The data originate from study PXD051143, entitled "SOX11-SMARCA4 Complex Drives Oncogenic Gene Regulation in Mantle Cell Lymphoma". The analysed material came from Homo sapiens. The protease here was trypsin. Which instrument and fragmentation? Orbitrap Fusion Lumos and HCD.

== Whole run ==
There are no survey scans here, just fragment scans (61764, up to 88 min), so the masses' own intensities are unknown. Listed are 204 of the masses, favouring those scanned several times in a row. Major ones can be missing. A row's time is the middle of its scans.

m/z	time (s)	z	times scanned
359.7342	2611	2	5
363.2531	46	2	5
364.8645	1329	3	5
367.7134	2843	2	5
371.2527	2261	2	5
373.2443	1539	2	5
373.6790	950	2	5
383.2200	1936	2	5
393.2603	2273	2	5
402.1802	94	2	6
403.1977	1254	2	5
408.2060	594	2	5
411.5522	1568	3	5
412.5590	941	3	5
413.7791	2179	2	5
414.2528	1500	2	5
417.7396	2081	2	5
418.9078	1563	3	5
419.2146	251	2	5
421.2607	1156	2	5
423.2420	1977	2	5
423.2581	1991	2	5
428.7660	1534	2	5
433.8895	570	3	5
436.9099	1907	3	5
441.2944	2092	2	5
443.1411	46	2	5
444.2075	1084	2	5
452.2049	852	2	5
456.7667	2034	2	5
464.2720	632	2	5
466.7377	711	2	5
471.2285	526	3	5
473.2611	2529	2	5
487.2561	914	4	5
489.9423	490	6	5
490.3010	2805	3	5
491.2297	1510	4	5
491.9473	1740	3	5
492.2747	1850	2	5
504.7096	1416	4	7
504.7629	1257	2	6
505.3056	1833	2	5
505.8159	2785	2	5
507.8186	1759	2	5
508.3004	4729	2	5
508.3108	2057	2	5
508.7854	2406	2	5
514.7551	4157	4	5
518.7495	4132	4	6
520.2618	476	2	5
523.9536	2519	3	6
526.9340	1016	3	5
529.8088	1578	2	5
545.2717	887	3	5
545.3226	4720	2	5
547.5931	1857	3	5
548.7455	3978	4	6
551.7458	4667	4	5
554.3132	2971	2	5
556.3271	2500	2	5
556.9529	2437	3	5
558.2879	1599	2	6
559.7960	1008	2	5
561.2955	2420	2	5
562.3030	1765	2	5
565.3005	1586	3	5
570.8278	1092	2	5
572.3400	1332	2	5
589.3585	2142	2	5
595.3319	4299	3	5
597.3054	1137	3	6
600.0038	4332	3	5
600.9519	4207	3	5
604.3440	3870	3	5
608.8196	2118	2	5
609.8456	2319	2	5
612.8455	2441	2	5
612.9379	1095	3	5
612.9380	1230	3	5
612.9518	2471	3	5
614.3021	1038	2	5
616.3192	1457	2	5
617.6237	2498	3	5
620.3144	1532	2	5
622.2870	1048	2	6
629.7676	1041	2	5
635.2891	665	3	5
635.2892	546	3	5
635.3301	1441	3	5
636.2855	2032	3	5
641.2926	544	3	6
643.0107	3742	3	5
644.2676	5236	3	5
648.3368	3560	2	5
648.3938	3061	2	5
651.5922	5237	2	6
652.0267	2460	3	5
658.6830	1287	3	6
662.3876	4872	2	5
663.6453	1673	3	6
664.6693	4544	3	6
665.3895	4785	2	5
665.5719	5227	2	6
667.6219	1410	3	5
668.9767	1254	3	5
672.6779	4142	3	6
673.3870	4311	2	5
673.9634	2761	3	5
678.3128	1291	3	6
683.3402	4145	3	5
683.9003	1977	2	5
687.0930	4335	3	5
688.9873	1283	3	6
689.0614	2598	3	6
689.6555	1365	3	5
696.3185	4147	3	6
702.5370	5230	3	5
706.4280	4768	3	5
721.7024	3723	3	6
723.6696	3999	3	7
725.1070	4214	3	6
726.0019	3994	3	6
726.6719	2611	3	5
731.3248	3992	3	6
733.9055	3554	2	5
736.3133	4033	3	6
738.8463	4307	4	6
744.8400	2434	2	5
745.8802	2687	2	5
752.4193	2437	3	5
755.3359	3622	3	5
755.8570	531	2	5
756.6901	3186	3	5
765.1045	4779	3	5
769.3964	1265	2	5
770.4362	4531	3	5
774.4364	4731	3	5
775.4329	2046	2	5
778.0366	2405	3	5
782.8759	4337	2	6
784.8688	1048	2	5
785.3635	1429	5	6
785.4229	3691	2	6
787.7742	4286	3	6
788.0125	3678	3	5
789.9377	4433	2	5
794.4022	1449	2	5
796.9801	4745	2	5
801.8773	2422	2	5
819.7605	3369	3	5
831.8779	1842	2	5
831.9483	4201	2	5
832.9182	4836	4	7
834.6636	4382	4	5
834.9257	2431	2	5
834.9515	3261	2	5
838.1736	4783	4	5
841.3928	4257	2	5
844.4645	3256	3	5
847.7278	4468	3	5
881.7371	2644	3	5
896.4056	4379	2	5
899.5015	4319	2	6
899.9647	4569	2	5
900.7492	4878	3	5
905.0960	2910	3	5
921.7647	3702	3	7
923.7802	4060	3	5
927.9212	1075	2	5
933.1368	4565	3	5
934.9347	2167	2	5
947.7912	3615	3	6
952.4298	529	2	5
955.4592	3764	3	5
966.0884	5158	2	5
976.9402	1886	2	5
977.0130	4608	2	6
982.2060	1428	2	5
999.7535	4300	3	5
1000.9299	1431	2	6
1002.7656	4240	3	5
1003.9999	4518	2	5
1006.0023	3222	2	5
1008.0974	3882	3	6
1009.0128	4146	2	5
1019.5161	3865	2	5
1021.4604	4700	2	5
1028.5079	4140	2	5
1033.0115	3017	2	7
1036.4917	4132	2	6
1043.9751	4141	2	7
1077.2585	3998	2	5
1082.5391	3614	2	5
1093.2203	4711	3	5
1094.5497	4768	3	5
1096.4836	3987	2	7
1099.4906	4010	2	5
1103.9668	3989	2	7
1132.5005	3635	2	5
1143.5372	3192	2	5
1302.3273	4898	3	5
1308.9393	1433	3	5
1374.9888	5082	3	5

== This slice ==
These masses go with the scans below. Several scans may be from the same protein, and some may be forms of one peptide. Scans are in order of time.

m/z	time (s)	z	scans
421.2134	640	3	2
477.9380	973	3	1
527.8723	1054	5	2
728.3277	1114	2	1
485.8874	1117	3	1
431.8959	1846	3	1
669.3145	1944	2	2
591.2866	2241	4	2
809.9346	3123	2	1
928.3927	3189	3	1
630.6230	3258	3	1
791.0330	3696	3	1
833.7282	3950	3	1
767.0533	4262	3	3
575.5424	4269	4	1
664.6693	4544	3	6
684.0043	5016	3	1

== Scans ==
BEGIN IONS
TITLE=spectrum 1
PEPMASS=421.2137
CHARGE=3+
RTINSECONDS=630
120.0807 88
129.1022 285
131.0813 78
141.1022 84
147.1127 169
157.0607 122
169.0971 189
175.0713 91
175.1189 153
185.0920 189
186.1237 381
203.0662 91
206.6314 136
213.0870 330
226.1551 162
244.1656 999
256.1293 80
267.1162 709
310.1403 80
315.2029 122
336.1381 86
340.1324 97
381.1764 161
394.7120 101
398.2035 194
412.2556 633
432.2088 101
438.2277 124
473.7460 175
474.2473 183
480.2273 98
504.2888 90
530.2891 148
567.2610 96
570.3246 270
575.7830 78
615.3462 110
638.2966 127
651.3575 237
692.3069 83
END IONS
Fragment annotation: y(1) +R 175.1189, y(4) +SNK 504.2888, y(5) +F 651.3575, y(6)(2+) +H 394.7120, y(7)(2+) +S 438.2277, y(8)(2+) +A 473.7460, y(9)(2+) +I 530.2891, b(2) +SD 203.0662, a(2) 175.0713, imm. F 120.0807, y(8)(2+)+i 474.2473
Peptide candidates:
  SDIASHFSNKR - 99%
Source protein: Activity-dependent neuroprotector homeobox protein (ADNP, Q9H2P0)

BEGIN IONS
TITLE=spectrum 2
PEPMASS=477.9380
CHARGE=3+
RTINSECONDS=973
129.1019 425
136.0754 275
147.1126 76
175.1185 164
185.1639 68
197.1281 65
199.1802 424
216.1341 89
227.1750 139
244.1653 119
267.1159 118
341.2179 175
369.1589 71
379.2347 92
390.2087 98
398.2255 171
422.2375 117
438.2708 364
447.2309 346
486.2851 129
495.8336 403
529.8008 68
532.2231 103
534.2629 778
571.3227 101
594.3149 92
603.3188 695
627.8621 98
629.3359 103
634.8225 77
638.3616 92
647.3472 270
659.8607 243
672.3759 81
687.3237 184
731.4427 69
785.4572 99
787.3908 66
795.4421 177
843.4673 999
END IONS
Fragment annotation: y(1) +R 175.1185, y(4) +GTG 390.2087, y(5) +G 447.2309, y(6) +S 534.2629, y(7) +L 647.3472, y(9) +PV 843.4673, y(9)(2+) 422.2375, y(10)(2+) +K 486.2851, y(11)(2+) +S 529.8008, y(12)(2+) +M(+15.99) 603.3188, y(13)(2+) +L 659.8607, b(2) +IL 227.1750, b(7) 785.4572, y(12)-18(2+) 594.3149, y(13)-64(2+) 627.8621, b(5)-18 571.3227, a(2) 199.1802, internal PV 197.1281, internal SK 216.1341
Peptide candidates:
  ILM(+15.99)SKPVLSGGTGR - 99%
Source protein: MYND-type zinc finger-containing chromatin reader ZMYND8 (ZMYND8, Q9ULU4)

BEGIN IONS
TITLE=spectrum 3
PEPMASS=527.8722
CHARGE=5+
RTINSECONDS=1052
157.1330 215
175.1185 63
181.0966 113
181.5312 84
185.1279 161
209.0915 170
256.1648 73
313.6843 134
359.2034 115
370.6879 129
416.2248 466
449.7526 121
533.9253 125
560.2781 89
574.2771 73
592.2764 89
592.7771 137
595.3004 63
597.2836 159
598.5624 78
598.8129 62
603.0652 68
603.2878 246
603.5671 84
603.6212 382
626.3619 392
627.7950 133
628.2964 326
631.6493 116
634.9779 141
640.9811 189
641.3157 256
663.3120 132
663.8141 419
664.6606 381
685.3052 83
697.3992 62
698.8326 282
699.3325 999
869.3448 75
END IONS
Fragment annotation: y(1) +R 175.1185, y(3) +PS 359.2034, y(4) +G 416.2248, y(6) +PL 626.3619, y(6)(2+) 313.6843, y(7) +A 697.3992, b(2)-18 209.0915, b(6)-18 603.2878
Peptide candidates:
  EPGVHTGSSRPPAPSSHGSLAPLGPSR - 60%
Source protein: PHD and RING finger domain-containing protein 1 (PHRF1, Q9P1Y6), if the peptide is right

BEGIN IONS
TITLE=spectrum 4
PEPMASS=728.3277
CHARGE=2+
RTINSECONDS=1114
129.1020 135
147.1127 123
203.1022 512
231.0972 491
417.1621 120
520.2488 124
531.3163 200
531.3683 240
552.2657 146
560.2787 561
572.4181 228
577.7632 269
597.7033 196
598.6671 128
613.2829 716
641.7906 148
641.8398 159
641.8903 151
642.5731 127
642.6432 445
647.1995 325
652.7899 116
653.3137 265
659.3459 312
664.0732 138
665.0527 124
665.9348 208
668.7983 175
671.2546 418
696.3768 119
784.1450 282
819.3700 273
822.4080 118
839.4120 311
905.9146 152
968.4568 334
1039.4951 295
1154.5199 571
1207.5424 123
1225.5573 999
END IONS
Fragment annotation: y(1) +K 147.1127, y(4) +FEE 552.2657, y(5) +T 653.3137, y(6) +K(+58.01) 839.4120, y(7) +E 968.4568, y(8) +A 1039.4951, y(8)(2+) 520.2488, y(9) +D 1154.5199, y(9)(2+) 577.7632, y(10) +A 1225.5573, y(10)(2+) 613.2829, b(2) +TE 231.0972, b(4) +AD 417.1621, y(1)-18 129.1020, y(10)-18 1207.5424, y(11)-18(2+) 668.7983, a(2) 203.1022
Peptide candidates:
  TEADAEK(+58.01)TFEEK - 75%
Source protein: Nucleolin (NCL, P19338), if the peptide is right

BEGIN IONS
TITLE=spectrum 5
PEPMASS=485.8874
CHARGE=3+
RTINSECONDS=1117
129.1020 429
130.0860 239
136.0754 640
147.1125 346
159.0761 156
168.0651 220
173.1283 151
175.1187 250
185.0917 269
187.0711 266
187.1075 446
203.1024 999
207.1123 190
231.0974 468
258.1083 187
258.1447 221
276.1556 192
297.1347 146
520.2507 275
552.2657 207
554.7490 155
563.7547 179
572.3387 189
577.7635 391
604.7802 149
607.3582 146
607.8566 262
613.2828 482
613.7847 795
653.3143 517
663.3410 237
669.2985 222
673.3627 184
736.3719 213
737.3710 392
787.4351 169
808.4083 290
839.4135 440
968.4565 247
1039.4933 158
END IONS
Fragment annotation: y(1) +K 147.1125, y(2) +E 276.1556, y(3)(2+) +E 203.1024, y(4) +F 552.2657, y(5) +T 653.3143, y(6) +K(+58.01) 839.4135, y(7) +E 968.4565, y(8) +A 1039.4933, y(8)(2+) 520.2507, y(9)(2+) +D 577.7635, y(10)(2+) +A 613.2828, b(2) +TE 231.0974, y(1)-18 129.1020, y(1)-17 130.0860, y(2)-18 258.1447, internal AD-28 159.0761, internal AD 187.0711, internal ADA 258.1083
Peptide candidates:
  TEADAEK(+58.01)TFEEK - 75%
Source protein: Nucleolin (NCL, P19338), if the peptide is right

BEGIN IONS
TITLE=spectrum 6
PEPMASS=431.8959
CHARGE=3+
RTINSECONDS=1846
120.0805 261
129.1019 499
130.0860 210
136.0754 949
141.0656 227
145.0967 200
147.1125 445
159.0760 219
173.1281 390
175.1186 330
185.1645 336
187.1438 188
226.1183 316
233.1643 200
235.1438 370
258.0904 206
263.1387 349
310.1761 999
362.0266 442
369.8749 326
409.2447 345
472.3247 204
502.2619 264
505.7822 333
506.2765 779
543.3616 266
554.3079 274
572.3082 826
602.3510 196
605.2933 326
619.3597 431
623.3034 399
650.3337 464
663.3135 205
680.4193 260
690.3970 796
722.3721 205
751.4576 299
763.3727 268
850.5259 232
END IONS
Fragment annotation: y(1) +R 175.1186, y(4) +LAL 472.3247, y(5) +A 543.3616, y(6) +H 680.4193, y(7) +A 751.4576, y(8) +V 850.5259, y(9)(2+) +C(+57.02) 505.7822, y(10)(2+) +P 554.3079, y(10)(3+) 369.8749, a(2) 159.0760
Peptide candidates:
  ADPC(+57.02)VAHALALR - 99%
Source protein: Leukocyte receptor cluster member 8 (LENG8, Q96PV6)

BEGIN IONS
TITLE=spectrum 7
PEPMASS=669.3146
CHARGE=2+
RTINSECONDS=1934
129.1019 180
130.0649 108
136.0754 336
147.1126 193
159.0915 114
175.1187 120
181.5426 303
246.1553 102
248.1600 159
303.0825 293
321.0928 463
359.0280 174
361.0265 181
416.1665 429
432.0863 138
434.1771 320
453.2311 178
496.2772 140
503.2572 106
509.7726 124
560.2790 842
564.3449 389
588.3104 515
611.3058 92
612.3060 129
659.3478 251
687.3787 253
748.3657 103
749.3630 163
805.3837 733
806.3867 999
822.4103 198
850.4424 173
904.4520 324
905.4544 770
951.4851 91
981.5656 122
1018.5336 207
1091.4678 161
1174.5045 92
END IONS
Fragment annotation: none
Peptide candidates: no confident match

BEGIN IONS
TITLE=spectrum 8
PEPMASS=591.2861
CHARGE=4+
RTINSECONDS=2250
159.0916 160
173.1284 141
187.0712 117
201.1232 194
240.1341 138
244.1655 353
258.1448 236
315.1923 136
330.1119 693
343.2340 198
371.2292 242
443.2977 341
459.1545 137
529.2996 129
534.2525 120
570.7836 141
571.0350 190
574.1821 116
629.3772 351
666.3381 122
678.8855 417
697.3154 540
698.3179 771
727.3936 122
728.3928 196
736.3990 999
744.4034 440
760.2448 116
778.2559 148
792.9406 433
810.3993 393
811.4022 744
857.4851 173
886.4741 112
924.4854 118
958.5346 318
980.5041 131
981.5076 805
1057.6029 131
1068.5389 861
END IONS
Fragment annotation: y(2) +PK 244.1655, y(4) +AK 443.2977, y(5) +W 629.3772, y(5)(2+) 315.1923, y(6) +D 744.4034, y(7) +L 857.4851, y(8) +T 958.5346, y(9) +V 1057.6029, y(12)(2+) +GNK 678.8855, y(13)(2+) +D 736.3990, y(14)(2+) +I 792.9406, b(7) 778.2559, y(13)-18(2+) 727.3936, b(3)-18 330.1119, b(4)-18 459.1545, b(5)-18 574.1821, b(7)-18 760.2448, internal GE 187.0712, imm. W 159.0916
Peptide candidates:
  EAM(+15.99)EDGEIDGNKVTLDWAKPK - 99%
Source protein: Nucleolin (NCL, P19338)
Likely co-fragmented peptide: ISGLIYEETR (2+), giving b(2) 201.1232, b(3) 258.1448, b(4) 371.2292, y(4) 534.2525, y(5) 697.3154, y(6) 810.3993, y(8) 980.5041

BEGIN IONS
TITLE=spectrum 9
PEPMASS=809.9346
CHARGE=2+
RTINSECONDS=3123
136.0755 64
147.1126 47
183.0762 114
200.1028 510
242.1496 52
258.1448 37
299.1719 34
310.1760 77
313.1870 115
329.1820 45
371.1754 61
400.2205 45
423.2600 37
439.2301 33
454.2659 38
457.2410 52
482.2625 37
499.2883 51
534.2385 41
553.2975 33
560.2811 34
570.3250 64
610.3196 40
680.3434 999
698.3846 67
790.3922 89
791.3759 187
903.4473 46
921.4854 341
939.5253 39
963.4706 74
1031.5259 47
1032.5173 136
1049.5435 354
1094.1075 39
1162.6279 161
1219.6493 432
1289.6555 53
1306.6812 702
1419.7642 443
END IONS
Fragment annotation: y(1) +K 147.1126, y(2) +Y 310.1760, y(3) +L 423.2600, y(5) +PC(+57.02) 680.3434, y(7) +LQ 921.4854, y(8) +Q 1049.5435, y(9) +L 1162.6279, y(10) +G 1219.6493, y(11) +S 1306.6812, y(12) +L 1419.7642, b(2) +AQ 200.1028, b(3) +L 313.1870, b(4) +S 400.2205, b(5) +G 457.2410, b(6) +L 570.3250, b(7) +Q 698.3846, b(9) +LQ 939.5253, y(6)-17 791.3759, y(8)-17 1032.5173, y(11)-17 1289.6555, b(2)-17 183.0762, b(5)-18 439.2301, b(6)-17 553.2975, internal QL 242.1496, internal LSG 258.1448, internal GLQ 299.1719, internal QLS 329.1820, internal PC(+57.02)L 371.1754, internal PC(+57.02)LY 534.2385, imm. Y 136.0755
Peptide candidates:
  AQLSGLQLQPC(+57.02)LYK - 99%
Source protein: Ribosomal RNA-processing protein 8 (RRP8, O43159)

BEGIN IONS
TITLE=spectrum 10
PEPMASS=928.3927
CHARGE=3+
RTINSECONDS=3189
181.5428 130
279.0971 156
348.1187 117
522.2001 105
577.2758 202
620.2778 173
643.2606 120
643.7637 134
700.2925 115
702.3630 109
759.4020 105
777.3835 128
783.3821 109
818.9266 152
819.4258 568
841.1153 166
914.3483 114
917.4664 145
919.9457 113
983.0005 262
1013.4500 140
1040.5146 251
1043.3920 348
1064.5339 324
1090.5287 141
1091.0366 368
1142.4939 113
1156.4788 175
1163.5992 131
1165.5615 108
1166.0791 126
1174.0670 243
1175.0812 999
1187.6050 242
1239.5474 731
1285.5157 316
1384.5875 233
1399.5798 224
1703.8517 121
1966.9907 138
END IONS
Fragment annotation: y(5) 577.2758, y(8) +C(+57.02)YL 1013.4500, y(9) +E 1142.4939, y(10) +P 1239.5474, y(10)(2+) 620.2778, y(11) +C(+57.02) 1399.5798, y(11)(2+) 700.2925, b(7) 914.3483, b(8) +E 1043.3920, b(8)(2+) 522.2001, b(9) +I 1156.4788, b(10) +E 1285.5157, b(10)(2+) 643.2606, b(11) +V 1384.5875, b(10)(2+)+i 643.7637
Peptide candidates:
  IC(+57.02)EHEMNEIEVC(+57.02)PEC(+57.02)YLAAC(+57.02)QK - 90%
Source protein: MYND-type zinc finger-containing chromatin reader ZMYND8 (ZMYND8, Q9ULU4)

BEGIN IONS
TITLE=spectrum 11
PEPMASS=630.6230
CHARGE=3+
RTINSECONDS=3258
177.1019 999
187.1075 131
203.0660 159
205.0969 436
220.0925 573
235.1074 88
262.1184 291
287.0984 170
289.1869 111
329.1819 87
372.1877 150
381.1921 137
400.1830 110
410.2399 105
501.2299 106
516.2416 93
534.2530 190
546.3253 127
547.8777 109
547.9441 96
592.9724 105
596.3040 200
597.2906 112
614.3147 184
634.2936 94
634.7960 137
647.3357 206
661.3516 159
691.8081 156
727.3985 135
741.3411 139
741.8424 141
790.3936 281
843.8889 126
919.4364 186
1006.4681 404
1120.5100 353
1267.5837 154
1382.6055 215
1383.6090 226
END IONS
Fragment annotation: y(3) +AAK 289.1869, y(5) +AK(+58.01) 546.3253, y(6) +D 661.3516, y(7) +E 790.3936, y(8) +E 919.4364, y(9) +S 1006.4681, y(10) +N 1120.5100, y(11) +F 1267.5837, y(11)(2+) 634.2936, y(12) +D 1382.6055, y(12)(2+) 691.8081, y(13)(2+) +V 741.3411, b(2) +GF 205.0969, b(3) +G 262.1184, a(2) 177.1019, internal AK(+58.01)A 329.1819, y(11)(2+)+i 634.7960, y(13)(2+)+i 741.8424, y(12)+i 1383.6090
Peptide candidates:
  GFGFVDFNSEEDAK(+58.01)AAK - 70%
Source protein: Nucleolin (NCL, P19338), if the peptide is right

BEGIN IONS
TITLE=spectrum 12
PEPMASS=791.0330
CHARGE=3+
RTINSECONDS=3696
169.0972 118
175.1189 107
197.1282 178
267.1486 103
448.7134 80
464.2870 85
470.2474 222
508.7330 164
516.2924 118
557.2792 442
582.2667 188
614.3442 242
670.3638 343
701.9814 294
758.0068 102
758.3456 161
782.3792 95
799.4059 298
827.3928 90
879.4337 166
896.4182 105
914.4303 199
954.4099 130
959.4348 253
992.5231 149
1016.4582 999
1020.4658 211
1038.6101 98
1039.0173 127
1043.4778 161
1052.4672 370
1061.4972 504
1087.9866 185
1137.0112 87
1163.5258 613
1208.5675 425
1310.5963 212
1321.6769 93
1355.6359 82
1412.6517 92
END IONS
Fragment annotation: y(1) +R 175.1189, y(4) +GHT 470.2474, y(5) +S 557.2792, y(6) +L 670.3638, y(7) +E 799.4059, y(8) +C(+57.02) 959.4348, y(9) +G 1016.4582, y(9)(2+) 508.7330, y(10) +F 1163.5258, y(10)(2+) 582.2667, y(11) +F 1310.5963, y(16)(2+) 954.4099, y(18)(2+) +PV 1052.4672, y(18)(3+) 701.9814, y(19)(2+) +A 1087.9866, y(20)(3+) +P 758.0068, b(2) +VP 197.1282, b(5) +APV 464.2870, b(8) +TM(+15.99)D 827.3928, b(9) +S 914.4303, b(10) +F 1061.4972, b(11) +F 1208.5675, b(12) +F 1355.6359, b(13) +G 1412.6517, y(7)-17 782.3792, y(18)-64(2+) 1020.4658, b(9)-18 896.4182, b(10)-18 1043.4778, internal PA 169.0972, y(20)(3+)+i 758.3456
Peptide candidates:
  VPAPVTM(+15.99)DSFFFGC(+57.02)ELSGHTR - 99%
Source protein: Nucleoplasmin-3 (NPM3, O75607)

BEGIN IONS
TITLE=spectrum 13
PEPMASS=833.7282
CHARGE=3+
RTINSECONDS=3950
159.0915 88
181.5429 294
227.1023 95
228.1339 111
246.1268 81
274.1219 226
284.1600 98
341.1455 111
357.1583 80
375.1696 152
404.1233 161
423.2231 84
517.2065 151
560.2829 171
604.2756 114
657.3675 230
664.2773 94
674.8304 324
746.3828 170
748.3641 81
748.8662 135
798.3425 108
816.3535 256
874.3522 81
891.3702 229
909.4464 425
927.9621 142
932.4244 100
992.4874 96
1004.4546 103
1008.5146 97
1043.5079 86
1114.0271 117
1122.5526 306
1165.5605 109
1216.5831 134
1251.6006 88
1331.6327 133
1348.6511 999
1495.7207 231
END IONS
Fragment annotation: y(3) +FEK 423.2231, y(4) +H 560.2829, y(6) +SV 746.3828, y(7) +Y 909.4464, y(8) +V 1008.5146, y(9) +N 1122.5526, y(10) +E 1251.6006, y(11) +P 1348.6511, y(11)(2+) 674.8304, y(12) +F 1495.7207, y(12)(2+) 748.3641, b(2) +IC(+57.02) 274.1219, b(3) +T 375.1696, b(7) 891.3702, b(8) +L 1004.4546, y(11)-17 1331.6327, b(3)-18 357.1583, a(2) 246.1268, internal PE 227.1023, internal PEN 341.1455, internal C(+57.02)NE 404.1233, internal IC(+57.02)NE 517.2065, y(12)(2+)+i 748.8662
Peptide candidates:
  IC(+57.02)TIC(+57.02)NELFPENVYSVHFEK - 99%
Source protein: Activity-dependent neuroprotector homeobox protein (ADNP, Q9H2P0)

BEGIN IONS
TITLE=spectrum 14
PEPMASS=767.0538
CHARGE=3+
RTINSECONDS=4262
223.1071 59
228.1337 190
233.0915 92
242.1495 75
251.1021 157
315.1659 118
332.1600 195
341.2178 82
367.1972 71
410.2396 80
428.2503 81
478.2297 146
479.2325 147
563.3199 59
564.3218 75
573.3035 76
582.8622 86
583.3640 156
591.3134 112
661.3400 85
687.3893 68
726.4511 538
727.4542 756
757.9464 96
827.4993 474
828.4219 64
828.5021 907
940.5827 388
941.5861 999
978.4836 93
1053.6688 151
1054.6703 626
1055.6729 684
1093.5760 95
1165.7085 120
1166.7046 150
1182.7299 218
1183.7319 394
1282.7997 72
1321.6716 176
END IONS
Fragment annotation: y(9) 1093.5760, y(11) +PM 1321.6716, y(11)(2+) 661.3400, b(8) 978.4836
Peptide candidates:
  KHPNEIC(+57.02)VPMSVEFEELLK - 60%
Source protein: Splicing factor 3A subunit 3 (SF3A3, Q12874), if the peptide is right
Likely co-fragmented peptide: YSVQLLTPANLLAK (2+), giving b(2) 251.1021, b(4) 478.2297, b(5) 591.3134, y(7) 726.4511, y(8) 827.4993, y(9) 940.5827, y(10) 1053.6688

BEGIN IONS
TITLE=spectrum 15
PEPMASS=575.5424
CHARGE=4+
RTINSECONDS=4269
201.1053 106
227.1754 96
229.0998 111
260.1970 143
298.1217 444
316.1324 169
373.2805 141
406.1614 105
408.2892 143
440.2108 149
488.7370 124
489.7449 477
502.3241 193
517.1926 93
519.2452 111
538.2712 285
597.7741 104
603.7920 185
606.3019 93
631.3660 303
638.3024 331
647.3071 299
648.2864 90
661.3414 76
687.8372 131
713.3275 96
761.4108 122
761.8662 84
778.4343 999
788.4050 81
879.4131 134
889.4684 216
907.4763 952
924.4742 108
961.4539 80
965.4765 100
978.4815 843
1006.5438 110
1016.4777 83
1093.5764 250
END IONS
Fragment annotation: y(2) +LK 260.1970, y(3) +L 373.2805, y(4) +E 502.3241, y(5) +E 631.3660, y(6) +F 778.4343, y(7) +E 907.4763, y(8) +V 1006.5438, y(9) +S 1093.5764, y(11)(2+) +PM 661.3414, b(5) 606.3019, b(7) +IC(+57.02) 879.4131, b(7)(2+) 440.2108, b(8) +V 978.4815, b(8)(2+) 489.7449, b(9)(2+) +P 538.2712, b(10)(2+) +M 603.7920, b(11)(2+) +S 647.3071, y(6)-17 761.4108, y(7)-18 889.4684, b(8)-17 961.4539, b(11)-18(2+) 638.3024, b(12)-18(2+) 687.8372, internal PM-28 201.1053, internal LL 227.1754, internal PM 229.0998, internal PMS-18 298.1217, internal PMS 316.1324, internal EFE 406.1614, internal FEEL 519.2452, internal PNEIC(+57.02)V 713.3275
Peptide candidates:
  KHPNEIC(+57.02)VPMSVEFEELLK - 99%
Source protein: Splicing factor 3A subunit 3 (SF3A3, Q12874)

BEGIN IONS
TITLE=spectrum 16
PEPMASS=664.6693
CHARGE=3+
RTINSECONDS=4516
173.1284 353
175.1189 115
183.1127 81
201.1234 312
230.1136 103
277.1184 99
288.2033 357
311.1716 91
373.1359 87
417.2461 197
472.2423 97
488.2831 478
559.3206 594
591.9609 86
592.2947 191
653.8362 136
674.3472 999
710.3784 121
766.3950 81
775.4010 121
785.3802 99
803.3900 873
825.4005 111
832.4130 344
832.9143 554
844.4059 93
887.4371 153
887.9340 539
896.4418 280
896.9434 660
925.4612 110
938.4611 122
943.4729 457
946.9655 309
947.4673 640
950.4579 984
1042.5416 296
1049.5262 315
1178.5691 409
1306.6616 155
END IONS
Fragment annotation: y(1) +R 175.1189, y(2) +I 288.2033, y(3) +E 417.2461, y(4) +A 488.2831, y(5) +A 559.3206, y(6) +D 674.3472, y(7) +E 803.3900, y(8) +F 950.4579, y(9) +V 1049.5262, y(10) +E 1178.5691, y(11) +K 1306.6616, y(11)(2+) 653.8362, y(12)(2+) +L 710.3784, y(14)(2+) +DE 832.4130, y(15)(2+) +Q 896.4418, y(16)(2+) +T 946.9655, b(2) +VT 201.1234, b(8) 943.4729, b(8)(2+) 472.2423, b(9) +V 1042.5416, y(7)-18 785.3802, y(15)-18(2+) 887.4371, y(15)-17(2+) 887.9340, y(16)-17(2+) 938.4611, b(2)-18 183.1127, b(3)-18 311.1716, b(8)-18 925.4612, a(2) 173.1284, internal TQ 230.1136, internal FE 277.1184, internal QDE 373.1359, y(14)(2+)+i 832.9143, y(16)(2+)+i 947.4673
Peptide candidates:
  VTQDELKEVFEDAAEIR - 99%
Source protein: Nucleolin (NCL, P19338)

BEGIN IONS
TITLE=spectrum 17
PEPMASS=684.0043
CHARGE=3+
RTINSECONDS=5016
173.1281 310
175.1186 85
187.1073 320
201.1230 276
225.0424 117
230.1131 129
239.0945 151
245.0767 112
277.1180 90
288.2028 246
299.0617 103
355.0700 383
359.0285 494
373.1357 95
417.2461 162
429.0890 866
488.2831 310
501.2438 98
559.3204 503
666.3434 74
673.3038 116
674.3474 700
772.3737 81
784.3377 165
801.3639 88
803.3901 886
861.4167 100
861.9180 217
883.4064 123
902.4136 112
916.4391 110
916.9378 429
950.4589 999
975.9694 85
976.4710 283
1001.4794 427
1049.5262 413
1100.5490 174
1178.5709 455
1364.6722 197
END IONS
Compared with scan 16, this peptide measures about 58.00 Da heavier. Shared peaks include that scan's y(3), y(4), y(5), y(6), y(7), y(8), y(9) and y(10). Shifted by that mass, divided by the ion's charge: scan 16's b(8) to 1001.4794, b(8)(2+) to 501.2438, b(9) to 1100.5490, y(11) to 1364.6722, y(14)(2+) to 861.4167.
Fragment annotation: y(1) +R 175.1186, y(2) +I 288.2028, y(3) +E 417.2461, y(4) +A 488.2831, y(5) +A 559.3204, y(6) +D 674.3474, y(7) +E 803.3901, y(8) +F 950.4589, y(9) +V 1049.5262, y(10) +E 1178.5709, y(11) +K(+58.01) 1364.6722, y(14)(2+) +DEL 861.4167, y(16)(2+) +TQ 975.9694, b(2) +VT 201.1230, b(8) 1001.4794, b(8)(2+) 501.2438, b(9) +V 1100.5490, y(15)-18(2+) 916.4391, y(15)-17(2+) 916.9378, a(2) 173.1281, internal TQ 230.1131, internal DE 245.0767, internal FE 277.1180, internal QDE 373.1357
Peptide candidates:
  VTQDELK(+58.01)EVFEDAAEIR - 75%
Source protein: Nucleolin (NCL, P19338), if the peptide is right

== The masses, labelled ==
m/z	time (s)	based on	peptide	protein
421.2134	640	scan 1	SDIASHFSNKR	ADNP
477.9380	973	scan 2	ILM(+15.99)SKPVLSGGTGR	ZMYND8
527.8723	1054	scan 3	EPGVHTGSSRPPAPSSHGSLAPLGPSR (uncertain)	PHRF1, if the peptide is right
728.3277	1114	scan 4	TEADAEK(+58.01)TFEEK (uncertain)	NCL, if the peptide is right
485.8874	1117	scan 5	TEADAEK(+58.01)TFEEK (uncertain)	NCL, if the peptide is right
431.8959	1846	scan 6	ADPC(+57.02)VAHALALR	LENG8
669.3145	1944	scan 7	unknown	-
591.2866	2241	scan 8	EAM(+15.99)EDGEIDGNKVTLDWAKPK	NCL
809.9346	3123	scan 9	AQLSGLQLQPC(+57.02)LYK	RRP8
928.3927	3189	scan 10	IC(+57.02)EHEMNEIEVC(+57.02)PEC(+57.02)YLAAC(+57.02)QK	ZMYND8
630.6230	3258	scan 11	GFGFVDFNSEEDAK(+58.01)AAK (uncertain)	NCL, if the peptide is right
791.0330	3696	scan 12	VPAPVTM(+15.99)DSFFFGC(+57.02)ELSGHTR	NPM3
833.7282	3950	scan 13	IC(+57.02)TIC(+57.02)NELFPENVYSVHFEK	ADNP
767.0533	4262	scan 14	KHPNEIC(+57.02)VPMSVEFEELLK (uncertain)	SF3A3, if the peptide is right
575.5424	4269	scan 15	KHPNEIC(+57.02)VPMSVEFEELLK	SF3A3
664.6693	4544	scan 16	VTQDELKEVFEDAAEIR	NCL
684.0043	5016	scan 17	VTQDELK(+58.01)EVFEDAAEIR (uncertain)	NCL, if the peptide is right

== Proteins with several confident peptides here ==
- Scans 1 and 13: 2 peptides of Activity-dependent neuroprotector homeobox protein (ADNP, Q9H2P0). These scans cover residues 448-467 and 798-808 of its 1102 residues.
- Scans 2 and 10: 2 peptides of MYND-type zinc finger-containing chromatin reader ZMYND8 (ZMYND8, Q9ULU4). These scans cover residues 244-265 and 409-422 of its 1186 residues.
- Scans 8 and 16: 2 peptides of Nucleolin (NCL, P19338). These scans cover residues 404-420 and 628-648 of its 710 residues. Scans 4, 5, 11 and 17 may belong here too.